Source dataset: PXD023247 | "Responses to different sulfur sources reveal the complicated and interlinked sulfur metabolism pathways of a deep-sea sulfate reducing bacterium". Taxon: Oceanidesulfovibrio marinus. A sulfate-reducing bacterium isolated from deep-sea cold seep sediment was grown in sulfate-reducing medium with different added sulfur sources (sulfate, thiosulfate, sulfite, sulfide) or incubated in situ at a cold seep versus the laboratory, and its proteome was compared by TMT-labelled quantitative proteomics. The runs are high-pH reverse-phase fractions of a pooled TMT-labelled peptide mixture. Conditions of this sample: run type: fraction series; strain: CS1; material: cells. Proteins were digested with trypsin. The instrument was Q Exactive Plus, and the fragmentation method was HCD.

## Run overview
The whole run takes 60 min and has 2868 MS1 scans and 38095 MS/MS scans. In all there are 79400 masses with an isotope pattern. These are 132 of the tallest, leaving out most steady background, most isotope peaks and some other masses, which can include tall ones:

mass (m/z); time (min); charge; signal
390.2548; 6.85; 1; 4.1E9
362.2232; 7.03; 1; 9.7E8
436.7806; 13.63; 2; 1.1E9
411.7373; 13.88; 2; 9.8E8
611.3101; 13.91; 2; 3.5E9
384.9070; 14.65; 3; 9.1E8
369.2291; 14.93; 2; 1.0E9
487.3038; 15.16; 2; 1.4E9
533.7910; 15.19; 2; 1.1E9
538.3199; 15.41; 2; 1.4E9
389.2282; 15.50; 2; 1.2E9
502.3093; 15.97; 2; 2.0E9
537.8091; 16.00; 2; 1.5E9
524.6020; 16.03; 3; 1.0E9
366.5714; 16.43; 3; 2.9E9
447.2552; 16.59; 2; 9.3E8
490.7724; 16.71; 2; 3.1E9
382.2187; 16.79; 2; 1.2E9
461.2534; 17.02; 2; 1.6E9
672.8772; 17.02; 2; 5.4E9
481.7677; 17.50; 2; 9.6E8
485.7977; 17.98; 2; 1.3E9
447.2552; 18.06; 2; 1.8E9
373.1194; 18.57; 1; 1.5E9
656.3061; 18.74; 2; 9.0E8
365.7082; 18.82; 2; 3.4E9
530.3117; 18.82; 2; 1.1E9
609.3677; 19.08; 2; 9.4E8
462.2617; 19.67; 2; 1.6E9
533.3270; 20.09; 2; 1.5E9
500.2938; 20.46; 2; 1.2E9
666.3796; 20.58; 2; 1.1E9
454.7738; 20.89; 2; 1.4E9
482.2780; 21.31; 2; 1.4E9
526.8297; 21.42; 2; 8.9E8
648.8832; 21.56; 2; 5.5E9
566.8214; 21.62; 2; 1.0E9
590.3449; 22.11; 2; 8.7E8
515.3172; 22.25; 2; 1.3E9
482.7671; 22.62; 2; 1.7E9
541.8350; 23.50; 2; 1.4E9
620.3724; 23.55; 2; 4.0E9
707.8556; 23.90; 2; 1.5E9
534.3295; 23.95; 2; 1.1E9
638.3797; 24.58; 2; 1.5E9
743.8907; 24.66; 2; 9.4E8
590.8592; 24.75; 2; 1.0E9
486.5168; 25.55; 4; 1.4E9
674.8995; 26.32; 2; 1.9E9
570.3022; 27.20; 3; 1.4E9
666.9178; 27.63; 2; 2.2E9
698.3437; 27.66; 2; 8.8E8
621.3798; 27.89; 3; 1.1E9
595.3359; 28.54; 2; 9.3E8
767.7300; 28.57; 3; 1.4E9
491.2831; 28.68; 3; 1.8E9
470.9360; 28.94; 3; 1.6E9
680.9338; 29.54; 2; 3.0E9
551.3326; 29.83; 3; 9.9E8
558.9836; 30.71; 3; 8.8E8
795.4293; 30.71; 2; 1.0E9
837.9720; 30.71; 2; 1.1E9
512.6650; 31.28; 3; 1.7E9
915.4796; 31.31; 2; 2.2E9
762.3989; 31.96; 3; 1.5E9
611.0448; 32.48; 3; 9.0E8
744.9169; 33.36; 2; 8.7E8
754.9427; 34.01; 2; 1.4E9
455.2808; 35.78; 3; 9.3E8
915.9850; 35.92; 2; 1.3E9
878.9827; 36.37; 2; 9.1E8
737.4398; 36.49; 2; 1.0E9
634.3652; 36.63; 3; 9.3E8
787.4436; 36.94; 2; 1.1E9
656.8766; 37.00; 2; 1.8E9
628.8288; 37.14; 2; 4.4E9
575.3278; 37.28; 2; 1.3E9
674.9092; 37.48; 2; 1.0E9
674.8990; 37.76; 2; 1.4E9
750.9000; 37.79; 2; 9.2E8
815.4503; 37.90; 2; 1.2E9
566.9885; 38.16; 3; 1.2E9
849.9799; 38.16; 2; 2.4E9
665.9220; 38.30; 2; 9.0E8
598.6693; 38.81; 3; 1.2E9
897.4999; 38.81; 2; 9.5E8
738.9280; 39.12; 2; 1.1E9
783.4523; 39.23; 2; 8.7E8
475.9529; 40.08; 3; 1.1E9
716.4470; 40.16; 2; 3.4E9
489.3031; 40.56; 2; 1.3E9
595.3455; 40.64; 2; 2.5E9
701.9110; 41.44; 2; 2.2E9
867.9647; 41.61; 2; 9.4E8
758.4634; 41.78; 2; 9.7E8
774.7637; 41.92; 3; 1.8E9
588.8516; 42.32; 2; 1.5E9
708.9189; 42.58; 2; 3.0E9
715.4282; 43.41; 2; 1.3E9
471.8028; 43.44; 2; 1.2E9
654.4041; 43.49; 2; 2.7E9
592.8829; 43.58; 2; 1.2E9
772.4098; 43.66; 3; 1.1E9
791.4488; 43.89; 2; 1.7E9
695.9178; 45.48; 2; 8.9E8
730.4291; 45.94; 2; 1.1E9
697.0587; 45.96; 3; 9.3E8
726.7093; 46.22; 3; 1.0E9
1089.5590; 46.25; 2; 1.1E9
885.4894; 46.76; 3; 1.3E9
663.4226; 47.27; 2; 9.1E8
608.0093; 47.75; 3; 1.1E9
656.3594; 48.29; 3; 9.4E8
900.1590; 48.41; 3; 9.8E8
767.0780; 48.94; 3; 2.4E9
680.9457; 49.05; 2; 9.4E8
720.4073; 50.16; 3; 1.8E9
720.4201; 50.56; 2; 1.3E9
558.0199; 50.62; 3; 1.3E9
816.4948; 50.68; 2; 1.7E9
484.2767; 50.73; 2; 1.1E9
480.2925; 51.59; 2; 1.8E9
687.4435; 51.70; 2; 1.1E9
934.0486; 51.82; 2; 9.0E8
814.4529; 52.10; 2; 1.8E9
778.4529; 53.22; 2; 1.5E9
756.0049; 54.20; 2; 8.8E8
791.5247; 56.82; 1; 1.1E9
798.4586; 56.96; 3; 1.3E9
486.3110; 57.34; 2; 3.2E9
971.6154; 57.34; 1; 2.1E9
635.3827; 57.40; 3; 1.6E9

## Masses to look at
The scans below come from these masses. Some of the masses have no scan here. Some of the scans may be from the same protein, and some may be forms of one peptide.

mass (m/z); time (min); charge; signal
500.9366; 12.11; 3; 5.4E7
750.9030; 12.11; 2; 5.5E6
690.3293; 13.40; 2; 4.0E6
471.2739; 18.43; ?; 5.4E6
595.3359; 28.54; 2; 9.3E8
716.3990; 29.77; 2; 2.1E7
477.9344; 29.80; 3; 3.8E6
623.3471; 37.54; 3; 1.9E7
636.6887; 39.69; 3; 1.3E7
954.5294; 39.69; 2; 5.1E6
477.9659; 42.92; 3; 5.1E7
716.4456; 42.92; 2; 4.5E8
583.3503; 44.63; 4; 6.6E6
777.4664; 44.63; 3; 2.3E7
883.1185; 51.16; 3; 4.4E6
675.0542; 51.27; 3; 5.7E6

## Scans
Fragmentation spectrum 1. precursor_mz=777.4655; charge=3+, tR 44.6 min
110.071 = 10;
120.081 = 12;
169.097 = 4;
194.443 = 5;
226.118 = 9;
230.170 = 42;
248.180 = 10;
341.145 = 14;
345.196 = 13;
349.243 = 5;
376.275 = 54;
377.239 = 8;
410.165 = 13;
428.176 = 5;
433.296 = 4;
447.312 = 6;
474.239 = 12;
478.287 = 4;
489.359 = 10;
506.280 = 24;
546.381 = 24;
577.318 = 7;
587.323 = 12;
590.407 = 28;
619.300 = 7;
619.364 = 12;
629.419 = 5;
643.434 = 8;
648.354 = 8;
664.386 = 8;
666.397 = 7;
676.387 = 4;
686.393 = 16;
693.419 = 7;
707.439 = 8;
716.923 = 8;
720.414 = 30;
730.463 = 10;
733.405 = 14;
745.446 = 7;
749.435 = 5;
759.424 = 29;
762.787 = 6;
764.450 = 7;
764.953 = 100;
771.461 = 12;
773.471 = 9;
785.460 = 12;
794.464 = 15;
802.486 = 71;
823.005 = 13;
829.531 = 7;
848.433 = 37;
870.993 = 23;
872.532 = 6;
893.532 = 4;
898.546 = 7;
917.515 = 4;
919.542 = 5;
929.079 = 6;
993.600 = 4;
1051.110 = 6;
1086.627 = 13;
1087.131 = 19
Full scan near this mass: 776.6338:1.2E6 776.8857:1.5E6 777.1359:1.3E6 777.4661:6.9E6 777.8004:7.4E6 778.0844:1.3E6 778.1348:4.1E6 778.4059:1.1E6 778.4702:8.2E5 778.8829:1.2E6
Fragment annotation: 230.17 cleaved tag, 345.20 b1, 376.28 y1, 474.24 b2, 489.36 y2, 587.32 b3, 590.41 y3, 629.42 internal LTGK[+229.1629], 666.40 y8(2+), 686.39 b4, 707.44 b9(2+), 716.92 y9(2+), 764.95 b10(2+), 771.46 parent-18(3+), 773.47 y10(2+), 785.46 b5, 802.49 y5, 823.01 y11(2+), 870.99 b12(2+), 872.53 y12(2+), 898.55 b6, 917.52 y6, 929.08 y13(2+), 993.60 y14(2+)
Proposed sequence: [+229.1629]-DELVVLTGK[+229.1629]DPDTLK[+229.1629]
Est. probability: 99%
Source protein: Phosphoenolpyruvate synthase (DQK91_06945, A0A6P1ZK04)

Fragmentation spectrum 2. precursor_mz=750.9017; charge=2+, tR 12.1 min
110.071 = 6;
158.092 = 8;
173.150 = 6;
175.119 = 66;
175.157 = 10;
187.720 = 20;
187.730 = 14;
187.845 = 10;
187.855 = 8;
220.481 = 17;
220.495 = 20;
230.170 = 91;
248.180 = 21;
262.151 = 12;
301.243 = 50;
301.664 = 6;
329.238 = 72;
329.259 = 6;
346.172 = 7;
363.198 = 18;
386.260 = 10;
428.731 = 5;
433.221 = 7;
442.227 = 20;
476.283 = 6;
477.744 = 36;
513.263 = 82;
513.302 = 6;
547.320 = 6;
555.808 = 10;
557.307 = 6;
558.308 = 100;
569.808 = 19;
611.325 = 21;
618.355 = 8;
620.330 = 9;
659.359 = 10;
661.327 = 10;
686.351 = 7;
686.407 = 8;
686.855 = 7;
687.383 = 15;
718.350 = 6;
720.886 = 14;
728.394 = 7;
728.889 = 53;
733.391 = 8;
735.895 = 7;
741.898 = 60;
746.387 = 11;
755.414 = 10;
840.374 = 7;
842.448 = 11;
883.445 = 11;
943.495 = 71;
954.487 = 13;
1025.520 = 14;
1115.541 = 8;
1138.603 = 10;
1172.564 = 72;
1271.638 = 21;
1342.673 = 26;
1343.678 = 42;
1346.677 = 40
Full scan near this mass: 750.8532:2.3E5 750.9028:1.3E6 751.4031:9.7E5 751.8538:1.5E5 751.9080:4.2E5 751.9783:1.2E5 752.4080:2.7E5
Fragment annotation: 110.07 imm. H, 158.09 y1-17, 175.12 y1, 230.17 cleaved tag, 262.15 y2, 301.24 a1, 329.24 b1, 346.17 y3-17, 363.20 y3, 386.26 b2, 433.22 b7-18(2+), 442.23 b7(2+), 476.28 y4, 477.74 b8(2+), 513.26 b9(2+), 547.32 y5, 558.31 b4, 569.81 b10(2+), 611.33 b11-18(2+), 618.36 y6, 620.33 b11(2+), 659.36 b5, 741.90 parent-18(2+), 746.39 b6, 755.41 y7, 842.45 y8, 883.45 b7, 943.50 y9, 954.49 b8, 1025.52 b9, 1115.54 y11, 1138.60 b10, 1172.56 y12
Proposed sequence: [+229.1629]-VGGDTSHAAITSR
Est. probability: 99%
Source protein: Phosphoenolpyruvate synthase (DQK91_06945, A0A6P1ZK04)

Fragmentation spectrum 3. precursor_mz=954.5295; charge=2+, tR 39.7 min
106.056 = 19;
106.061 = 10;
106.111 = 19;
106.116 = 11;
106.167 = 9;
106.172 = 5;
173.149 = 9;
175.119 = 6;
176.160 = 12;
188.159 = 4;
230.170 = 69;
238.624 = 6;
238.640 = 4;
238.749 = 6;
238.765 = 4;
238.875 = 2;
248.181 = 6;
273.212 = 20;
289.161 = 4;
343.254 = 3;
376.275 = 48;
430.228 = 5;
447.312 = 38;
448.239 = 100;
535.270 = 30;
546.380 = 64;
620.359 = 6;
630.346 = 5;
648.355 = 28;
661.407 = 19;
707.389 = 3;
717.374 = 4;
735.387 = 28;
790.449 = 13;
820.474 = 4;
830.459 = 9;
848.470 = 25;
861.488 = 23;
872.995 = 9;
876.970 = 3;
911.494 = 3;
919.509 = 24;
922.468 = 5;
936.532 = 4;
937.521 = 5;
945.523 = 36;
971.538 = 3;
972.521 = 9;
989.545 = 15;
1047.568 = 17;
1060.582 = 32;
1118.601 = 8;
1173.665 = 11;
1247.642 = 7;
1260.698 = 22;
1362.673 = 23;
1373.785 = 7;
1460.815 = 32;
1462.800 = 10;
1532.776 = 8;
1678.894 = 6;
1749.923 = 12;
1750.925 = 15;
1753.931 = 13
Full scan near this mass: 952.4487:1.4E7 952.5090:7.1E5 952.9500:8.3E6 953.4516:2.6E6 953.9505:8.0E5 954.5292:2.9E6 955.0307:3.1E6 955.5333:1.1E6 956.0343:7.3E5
Fragment annotation: 230.17 cleaved tag, 376.28 y1, 447.31 y2, 448.24 b1, 535.27 b2, 546.38 y3, 620.36 a3, 630.35 b3-18, 648.36 b3, 661.41 y4, 707.39 a4, 717.37 b4-18, 735.39 b4, 790.45 y5, 820.47 a5, 830.46 b5-18, 848.47 b5, 861.49 y6, 919.51 b6, 945.52 parent-18(2+), 971.54 y7-18, 972.52 y7-17, 989.55 y7, 1047.57 b7, 1060.58 y8, 1118.60 b8, 1173.67 y9, 1247.64 b9, 1260.70 y10, 1362.67 b10, 1373.79 y11, 1460.82 y12, 1532.78 b12
Proposed sequence: [+229.1629]-W[+31.9898]SLSLAQAEDVAK[+229.1629]
Est. probability: 90%
Source protein: Phosphoenolpyruvate synthase (DQK91_06945, A0A6P1ZK04)

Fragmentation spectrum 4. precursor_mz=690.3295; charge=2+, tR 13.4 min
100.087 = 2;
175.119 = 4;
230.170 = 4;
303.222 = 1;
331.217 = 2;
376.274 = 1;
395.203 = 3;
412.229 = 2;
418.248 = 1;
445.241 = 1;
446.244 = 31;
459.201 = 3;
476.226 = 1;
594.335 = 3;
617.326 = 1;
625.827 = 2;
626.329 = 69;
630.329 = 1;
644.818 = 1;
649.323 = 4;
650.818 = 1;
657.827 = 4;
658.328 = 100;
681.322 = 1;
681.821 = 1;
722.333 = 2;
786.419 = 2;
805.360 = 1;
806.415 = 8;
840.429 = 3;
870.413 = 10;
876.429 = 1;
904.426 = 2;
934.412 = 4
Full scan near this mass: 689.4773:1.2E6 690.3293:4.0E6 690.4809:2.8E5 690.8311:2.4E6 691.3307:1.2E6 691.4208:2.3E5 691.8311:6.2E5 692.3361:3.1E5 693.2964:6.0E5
Fragment annotation: 175.12 y1, 230.17 cleaved tag, 303.22 a1, 331.22 b1, 412.23 y4-64, 418.25 a2, 446.24 b2, 459.20 y4-17, 476.23 y4, 630.33 a4, 658.33 b4, 681.32 parent-18(2+), 681.82 parent-17(2+), 722.33 y6, 805.36 b5, 840.43 b6-64, 870.41 y8-64, 876.43 a6, 904.43 b6, 934.41 y8
Proposed sequence: [+229.1629]-TDPDM[+15.9949]VPGM[+15.9949]R
Est. probability: 99%
Source protein: Phosphoenolpyruvate synthase (DQK91_06945, A0A6P1ZK04)

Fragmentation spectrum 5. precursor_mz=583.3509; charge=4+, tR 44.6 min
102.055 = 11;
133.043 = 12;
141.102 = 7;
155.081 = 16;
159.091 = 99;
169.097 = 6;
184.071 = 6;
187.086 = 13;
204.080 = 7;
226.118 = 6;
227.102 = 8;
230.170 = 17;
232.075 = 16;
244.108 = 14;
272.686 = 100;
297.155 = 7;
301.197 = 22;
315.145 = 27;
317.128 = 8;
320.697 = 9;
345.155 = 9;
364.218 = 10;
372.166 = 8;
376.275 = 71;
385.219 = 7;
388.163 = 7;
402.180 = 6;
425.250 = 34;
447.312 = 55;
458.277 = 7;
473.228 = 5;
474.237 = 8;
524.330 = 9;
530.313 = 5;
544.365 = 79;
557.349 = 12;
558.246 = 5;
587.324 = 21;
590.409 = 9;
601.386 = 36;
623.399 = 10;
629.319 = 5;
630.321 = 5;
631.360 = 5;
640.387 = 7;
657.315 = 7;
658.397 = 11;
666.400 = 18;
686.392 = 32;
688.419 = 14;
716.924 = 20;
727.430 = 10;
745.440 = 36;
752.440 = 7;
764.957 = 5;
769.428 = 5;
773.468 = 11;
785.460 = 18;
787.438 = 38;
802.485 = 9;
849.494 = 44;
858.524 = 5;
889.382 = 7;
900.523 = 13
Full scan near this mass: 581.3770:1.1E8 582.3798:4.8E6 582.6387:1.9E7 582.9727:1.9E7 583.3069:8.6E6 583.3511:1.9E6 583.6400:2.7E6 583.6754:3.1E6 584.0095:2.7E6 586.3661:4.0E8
The same neutral mass as scan 1, at another charge and at about the same time. Shared peaks include scan 1's b5, b10(2+), y1, y3, y5, y8(2+), y9(2+) and y10(2+).
Fragment annotation: 102.06 imm. E, 230.17 cleaved tag, 376.28 y1, 474.24 b2, 530.31 internal GK[+229.1629]D, 587.32 b3, 590.41 y3, 631.36 internal TGK[+229.1629]D, 666.40 y8(2+), 686.39 b4, 716.92 y9(2+), 764.96 b10(2+), 773.47 y10(2+), 785.46 b5, 802.49 y5
Proposed sequence: [+229.1629]-DELVVLTGK[+229.1629]DPDTLK[+229.1629]
Est. probability: 99%
Source protein: Phosphoenolpyruvate synthase (DQK91_06945, A0A6P1ZK04)
Likely also present: [+229.1629]-DLVTELPEVHVLR, charge 3, m/z 583.68; its peaks: 524.33 y4, 557.35 b3, 623.40 y5, 658.40 b4, 752.44 y6, 787.44 b5, 849.49 y7, 900.52 b6

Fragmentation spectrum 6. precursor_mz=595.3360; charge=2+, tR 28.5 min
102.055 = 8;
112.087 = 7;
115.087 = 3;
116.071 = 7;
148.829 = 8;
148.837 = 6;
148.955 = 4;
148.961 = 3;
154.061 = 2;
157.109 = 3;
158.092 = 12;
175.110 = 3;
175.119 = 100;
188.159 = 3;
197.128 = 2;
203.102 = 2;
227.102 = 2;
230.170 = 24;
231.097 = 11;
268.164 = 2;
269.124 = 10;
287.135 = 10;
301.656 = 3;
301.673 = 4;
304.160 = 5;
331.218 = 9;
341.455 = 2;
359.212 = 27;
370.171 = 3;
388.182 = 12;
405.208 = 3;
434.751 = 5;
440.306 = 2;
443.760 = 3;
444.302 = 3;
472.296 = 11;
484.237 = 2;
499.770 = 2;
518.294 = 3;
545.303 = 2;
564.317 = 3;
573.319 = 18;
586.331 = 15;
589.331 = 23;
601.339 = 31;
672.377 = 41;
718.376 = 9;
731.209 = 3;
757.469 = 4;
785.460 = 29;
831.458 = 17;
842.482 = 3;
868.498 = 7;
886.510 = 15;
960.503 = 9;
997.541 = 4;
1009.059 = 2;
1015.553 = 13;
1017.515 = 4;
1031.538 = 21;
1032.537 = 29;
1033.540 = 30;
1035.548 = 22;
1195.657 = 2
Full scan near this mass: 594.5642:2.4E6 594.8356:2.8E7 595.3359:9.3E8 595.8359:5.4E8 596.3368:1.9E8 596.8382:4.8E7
Fragment annotation: 102.06 imm. E, 112.09 imm. R-17, 157.11 y1-18, 158.09 y1-17, 175.12 y1, 203.10 internal TE-28, 230.17 cleaved tag, 231.10 internal TE, 287.14 y2-17, 304.16 y2, 331.22 a1, 359.21 b1, 388.18 y3-17, 405.21 y3, 444.30 a2, 472.30 b2, 518.29 y4, 586.33 parent-18(2+), 589.33 y5, 601.34 b3, 672.38 b4, 718.38 y6, 757.47 a5, 785.46 b5, 831.46 y7, 868.50 b6-18, 886.51 b6, 997.54 b7-18, 1015.55 b7
Proposed sequence: [+229.1629]-ELEALTER
Est. probability: 99%
Source protein: Phosphoenolpyruvate synthase (DQK91_06945, A0A6P1ZK04)

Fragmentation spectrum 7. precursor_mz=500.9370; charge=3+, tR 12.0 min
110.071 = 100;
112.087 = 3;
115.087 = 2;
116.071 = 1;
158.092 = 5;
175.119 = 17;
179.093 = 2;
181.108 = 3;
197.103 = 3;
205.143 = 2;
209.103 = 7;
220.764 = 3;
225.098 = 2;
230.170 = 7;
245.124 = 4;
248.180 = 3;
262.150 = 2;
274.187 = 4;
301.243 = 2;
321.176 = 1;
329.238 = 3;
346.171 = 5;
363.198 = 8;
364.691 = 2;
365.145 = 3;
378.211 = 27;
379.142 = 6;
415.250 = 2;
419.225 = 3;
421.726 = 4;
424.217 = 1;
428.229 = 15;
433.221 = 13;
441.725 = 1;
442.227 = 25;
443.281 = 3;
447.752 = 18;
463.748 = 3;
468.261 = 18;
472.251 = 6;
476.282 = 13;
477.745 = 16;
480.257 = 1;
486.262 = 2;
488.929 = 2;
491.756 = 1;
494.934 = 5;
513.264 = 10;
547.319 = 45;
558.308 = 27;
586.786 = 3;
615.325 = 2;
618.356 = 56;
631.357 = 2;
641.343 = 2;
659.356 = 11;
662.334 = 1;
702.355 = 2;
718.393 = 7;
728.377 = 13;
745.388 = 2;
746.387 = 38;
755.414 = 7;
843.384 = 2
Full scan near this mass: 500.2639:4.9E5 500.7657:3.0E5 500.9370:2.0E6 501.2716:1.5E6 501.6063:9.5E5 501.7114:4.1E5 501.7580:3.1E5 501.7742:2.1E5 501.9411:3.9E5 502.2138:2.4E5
The same neutral mass as scan 2, in a different charge state and at about the same time. Shared peaks include scan 2's b9(2+), y1, y2, y3, y4, y5, y6 and y7.
Fragment annotation: 110.07 imm. H, 112.09 imm. R-17, 158.09 y1-17, 175.12 y1, 181.11 internal HA-28, 197.10 internal SH-28, 209.10 internal HA, 225.10 internal SH, 230.17 cleaved tag, 245.12 y2-17, 262.15 y2, 301.24 a1, 329.24 b1, 346.17 y3-17, 363.20 y3, 378.21 y7(2+), 421.73 y8(2+), 433.22 b7-18(2+), 442.23 b7(2+), 443.28 b3, 472.25 y9(2+), 476.28 y4, 477.75 b8(2+), 494.93 parent-18(3+), 513.26 b9(2+), 547.32 y5, 558.31 b4, 586.79 y12(2+), 618.36 y6, 631.36 a5, 641.34 b5-18, 659.36 b5, 718.39 a6, 728.38 b6-18, 746.39 b6, 755.41 y7
Proposed sequence: [+229.1629]-VGGDTSHAAITSR
Est. probability: 99%
Source protein: Phosphoenolpyruvate synthase (DQK91_06945, A0A6P1ZK04)

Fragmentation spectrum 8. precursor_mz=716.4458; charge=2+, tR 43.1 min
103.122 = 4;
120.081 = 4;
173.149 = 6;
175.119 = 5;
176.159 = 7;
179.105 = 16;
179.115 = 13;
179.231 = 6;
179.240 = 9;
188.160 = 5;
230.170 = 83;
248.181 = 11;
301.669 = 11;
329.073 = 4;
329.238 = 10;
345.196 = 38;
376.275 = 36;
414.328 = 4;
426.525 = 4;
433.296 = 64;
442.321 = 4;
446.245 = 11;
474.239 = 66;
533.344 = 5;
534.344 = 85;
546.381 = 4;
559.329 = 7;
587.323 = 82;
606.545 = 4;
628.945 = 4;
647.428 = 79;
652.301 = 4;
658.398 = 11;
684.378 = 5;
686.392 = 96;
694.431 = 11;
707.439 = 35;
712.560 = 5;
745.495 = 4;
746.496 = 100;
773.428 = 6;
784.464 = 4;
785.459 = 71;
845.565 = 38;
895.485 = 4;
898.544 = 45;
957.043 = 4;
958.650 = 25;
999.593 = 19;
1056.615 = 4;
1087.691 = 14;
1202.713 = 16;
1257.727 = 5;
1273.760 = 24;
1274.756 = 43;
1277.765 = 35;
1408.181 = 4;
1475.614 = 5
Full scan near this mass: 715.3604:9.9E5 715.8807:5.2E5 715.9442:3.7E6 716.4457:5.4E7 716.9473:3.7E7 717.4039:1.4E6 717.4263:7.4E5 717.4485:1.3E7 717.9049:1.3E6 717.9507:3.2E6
Compared with scan 5, this peptide measures about 898.50 Da lighter. Recurring here: that scan's b2, b3, b4, b5 and y1.
Fragment annotation: 230.17 cleaved tag, 345.20 b1, 376.28 y1, 433.30 y2, 446.25 a2, 474.24 b2, 534.34 y3, 559.33 a3, 587.32 b3, 647.43 y4, 658.40 a4, 686.39 b4, 707.44 parent-18(2+), 746.50 y5, 785.46 b5, 845.57 y6, 898.54 b6, 958.65 y7, 999.59 b7, 1056.62 b8, 1087.69 y8
Proposed sequence: [+229.1629]-DELVVLTGK[+229.1629]
Est. probability: 99%
Source protein: Phosphoenolpyruvate synthase (DQK91_06945, A0A6P1ZK04)

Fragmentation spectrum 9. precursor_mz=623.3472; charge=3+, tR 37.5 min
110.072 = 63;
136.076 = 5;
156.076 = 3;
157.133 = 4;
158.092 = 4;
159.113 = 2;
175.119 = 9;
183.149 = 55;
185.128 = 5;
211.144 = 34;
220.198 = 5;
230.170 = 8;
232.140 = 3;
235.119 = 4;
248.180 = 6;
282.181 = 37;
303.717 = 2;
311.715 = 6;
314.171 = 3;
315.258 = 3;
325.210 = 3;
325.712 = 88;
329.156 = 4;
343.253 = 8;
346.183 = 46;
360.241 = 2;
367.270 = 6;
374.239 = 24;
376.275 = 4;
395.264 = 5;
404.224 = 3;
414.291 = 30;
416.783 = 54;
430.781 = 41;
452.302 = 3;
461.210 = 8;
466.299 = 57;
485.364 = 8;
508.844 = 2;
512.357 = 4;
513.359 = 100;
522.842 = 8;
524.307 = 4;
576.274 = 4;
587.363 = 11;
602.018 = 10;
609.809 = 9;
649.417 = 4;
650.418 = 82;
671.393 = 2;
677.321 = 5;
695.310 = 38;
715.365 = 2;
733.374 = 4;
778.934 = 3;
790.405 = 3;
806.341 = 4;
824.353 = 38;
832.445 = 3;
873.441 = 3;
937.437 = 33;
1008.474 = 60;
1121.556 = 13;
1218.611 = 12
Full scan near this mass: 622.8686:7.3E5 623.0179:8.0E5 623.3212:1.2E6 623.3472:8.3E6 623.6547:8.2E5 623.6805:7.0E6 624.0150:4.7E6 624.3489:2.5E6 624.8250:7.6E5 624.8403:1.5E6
Fragment annotation: 110.07 imm. H, 136.08 imm. Y, 157.13 internal LA-28, 158.09 y1-17, 175.12 y1, 183.15 internal PL-28, 185.13 internal LA, 211.14 internal PL, 230.17 cleaved tag, 232.14 y2, 235.12 internal HP, 282.18 internal PLA, 314.17 internal ALE, 315.26 a1, 325.71 b4(2+), 329.16 y3-17, 343.25 b1, 346.18 y3, 374.24 b5(2+), 395.26 internal PLAL, 414.29 b2, 430.78 b6(2+), 461.21 y4, 466.30 b7(2+), 485.36 a3, 513.36 b3, 522.84 b8(2+), 524.31 internal PLALE, 587.36 b9(2+), 609.81 y11(2+), 650.42 b4, 695.31 y6, 806.34 y7-18, 824.35 y7, 937.44 y8, 1008.47 y9, 1121.56 y10, 1218.61 y11
Proposed sequence: [+229.1629]-IAVHPLALEAYDNGR
Est. probability: 99%
Source protein: Phosphoenolpyruvate synthase (DQK91_06945, A0A6P1ZK04)

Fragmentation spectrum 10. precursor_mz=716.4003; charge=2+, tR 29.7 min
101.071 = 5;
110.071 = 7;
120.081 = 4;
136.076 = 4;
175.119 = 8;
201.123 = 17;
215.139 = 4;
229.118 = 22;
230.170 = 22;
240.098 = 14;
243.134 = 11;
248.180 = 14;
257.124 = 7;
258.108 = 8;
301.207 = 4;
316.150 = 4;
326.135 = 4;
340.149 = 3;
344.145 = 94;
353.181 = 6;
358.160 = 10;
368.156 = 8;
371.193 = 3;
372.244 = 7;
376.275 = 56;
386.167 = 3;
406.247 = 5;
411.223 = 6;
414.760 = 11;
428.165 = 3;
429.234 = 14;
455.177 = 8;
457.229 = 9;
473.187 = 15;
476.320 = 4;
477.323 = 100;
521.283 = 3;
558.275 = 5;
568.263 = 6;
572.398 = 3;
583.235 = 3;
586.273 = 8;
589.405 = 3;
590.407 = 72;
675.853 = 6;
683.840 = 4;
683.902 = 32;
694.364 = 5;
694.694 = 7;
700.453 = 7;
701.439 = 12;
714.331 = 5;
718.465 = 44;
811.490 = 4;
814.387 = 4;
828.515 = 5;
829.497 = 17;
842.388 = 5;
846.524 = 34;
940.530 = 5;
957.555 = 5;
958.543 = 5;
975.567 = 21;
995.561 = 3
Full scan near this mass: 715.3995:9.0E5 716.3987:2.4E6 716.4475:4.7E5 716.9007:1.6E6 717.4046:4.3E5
Fragment annotation: 101.07 imm. Q, 201.12 a2, 215.14 internal LT, 229.12 b2, 230.17 cleaved tag, 240.10 internal EQ-18, 243.13 internal LE, 257.12 internal QQ, 258.11 internal EQ, 316.15 a3, 326.14 b3-18, 340.15 internal DLE-18, 344.15 b3, 353.18 internal LEQ-18, 358.16 internal DLE, 368.16 internal EQQ-18, 371.19 internal LEQ, 376.28 y1, 386.17 internal EQQ, 414.76 y5-18(2+), 429.23 a4, 457.23 b4, 473.19 internal DDLE, 477.32 y2, 558.28 a5, 568.26 b5-18, 572.40 y3-18, 586.27 b5, 590.41 y3, 700.45 y4-18, 701.44 y4-17, 714.33 b6, 718.47 y4, 828.52 y5-18, 829.50 y5-17, 842.39 b7, 846.52 y5, 957.56 y6-18, 958.54 y6-17, 975.57 y6
Proposed sequence: LDDLEQQLTK[+229.1629]
Est. probability: 99%
Source protein: Phosphoenolpyruvate synthase (DQK91_06945, A0A6P1ZK04)

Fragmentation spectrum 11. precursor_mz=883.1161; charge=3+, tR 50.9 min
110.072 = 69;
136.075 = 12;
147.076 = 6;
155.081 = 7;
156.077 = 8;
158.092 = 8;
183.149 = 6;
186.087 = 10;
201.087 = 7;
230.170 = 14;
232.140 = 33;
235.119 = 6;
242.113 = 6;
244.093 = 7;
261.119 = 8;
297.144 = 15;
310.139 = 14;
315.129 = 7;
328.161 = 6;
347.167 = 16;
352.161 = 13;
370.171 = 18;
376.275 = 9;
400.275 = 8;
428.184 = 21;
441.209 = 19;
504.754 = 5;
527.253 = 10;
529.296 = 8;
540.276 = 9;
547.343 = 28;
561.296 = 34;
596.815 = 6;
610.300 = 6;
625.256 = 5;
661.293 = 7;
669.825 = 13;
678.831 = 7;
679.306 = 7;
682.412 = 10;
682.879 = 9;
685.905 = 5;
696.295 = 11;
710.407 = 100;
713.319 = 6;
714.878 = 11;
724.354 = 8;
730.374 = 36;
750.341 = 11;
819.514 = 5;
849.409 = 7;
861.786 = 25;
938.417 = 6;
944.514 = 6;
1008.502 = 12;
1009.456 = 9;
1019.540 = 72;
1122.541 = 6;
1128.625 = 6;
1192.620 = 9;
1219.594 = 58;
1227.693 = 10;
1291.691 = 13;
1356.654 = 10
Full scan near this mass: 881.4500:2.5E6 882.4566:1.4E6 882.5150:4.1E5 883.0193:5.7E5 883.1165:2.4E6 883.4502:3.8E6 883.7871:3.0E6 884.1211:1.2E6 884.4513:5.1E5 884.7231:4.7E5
Fragment annotation: 110.07 imm. H, 136.08 imm. Y, 158.09 y1-17, 230.17 cleaved tag, 232.14 y2, 347.17 y3, 610.30 y11(2+), 625.26 y5, 669.83 y12-18(2+), 678.83 y12(2+), 696.30 y6, 714.88 b11(2+), 724.35 b4, 861.79 parent-64(3+), 938.42 y8, 1008.50 b7, 1009.46 y9, 1122.54 y10, 1128.63 b9-64, 1192.62 b9, 1219.59 y11, 1227.69 b10-64, 1291.69 b10, 1356.65 y12
Proposed sequence: [+229.1629]-AEFM[+15.9949]LGNIAVHPLALEAYDN[+0.9840]GR
Est. probability: 99%
Source protein: Phosphoenolpyruvate synthase (DQK91_06945, A0A6P1ZK04)

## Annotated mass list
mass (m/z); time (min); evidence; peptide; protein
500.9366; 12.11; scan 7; [+229.1629]-VGGDTSHAAITSR; Phosphoenolpyruvate synthase (A0A6P1ZK04)
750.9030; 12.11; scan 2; [+229.1629]-VGGDTSHAAITSR; Phosphoenolpyruvate synthase (A0A6P1ZK04)
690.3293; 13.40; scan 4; [+229.1629]-TDPDM[+15.9949]VPGM[+15.9949]R; Phosphoenolpyruvate synthase (A0A6P1ZK04)
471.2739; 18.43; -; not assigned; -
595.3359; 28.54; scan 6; [+229.1629]-ELEALTER; Phosphoenolpyruvate synthase (A0A6P1ZK04)
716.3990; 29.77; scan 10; LDDLEQQLTK[+229.1629]; Phosphoenolpyruvate synthase (A0A6P1ZK04)
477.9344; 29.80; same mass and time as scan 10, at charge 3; LDDLEQQLTK[+229.1629]; Phosphoenolpyruvate synthase (A0A6P1ZK04)
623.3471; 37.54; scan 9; [+229.1629]-IAVHPLALEAYDNGR; Phosphoenolpyruvate synthase (A0A6P1ZK04)
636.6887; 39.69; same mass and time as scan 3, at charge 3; [+229.1629]-W[+31.9898]SLSLAQAEDVAK[+229.1629]; Phosphoenolpyruvate synthase (A0A6P1ZK04)
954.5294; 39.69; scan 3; [+229.1629]-W[+31.9898]SLSLAQAEDVAK[+229.1629]; Phosphoenolpyruvate synthase (A0A6P1ZK04)
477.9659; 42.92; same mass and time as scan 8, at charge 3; [+229.1629]-DELVVLTGK[+229.1629]; Phosphoenolpyruvate synthase (A0A6P1ZK04)
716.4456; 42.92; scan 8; [+229.1629]-DELVVLTGK[+229.1629]; Phosphoenolpyruvate synthase (A0A6P1ZK04)
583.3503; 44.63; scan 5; [+229.1629]-DELVVLTGK[+229.1629]DPDTLK[+229.1629]; Phosphoenolpyruvate synthase (A0A6P1ZK04)
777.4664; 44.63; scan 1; [+229.1629]-DELVVLTGK[+229.1629]DPDTLK[+229.1629]; Phosphoenolpyruvate synthase (A0A6P1ZK04)
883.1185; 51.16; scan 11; [+229.1629]-AEFM[+15.9949]LGNIAVHPLALEAYDN[+0.9840]GR; Phosphoenolpyruvate synthase (A0A6P1ZK04)
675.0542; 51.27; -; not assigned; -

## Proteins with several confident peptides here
- Scans 1, 2, 3, 4, 5, 6, 7, 8, 9, 10 and 11: 9 peptides of Phosphoenolpyruvate synthase (DQK91_06945, A0A6P1ZK04). These scans cover residues 397-409, 513-522, 531-543, 631-652, 661-670, 700-707 and 762-776 of its 1201 residues.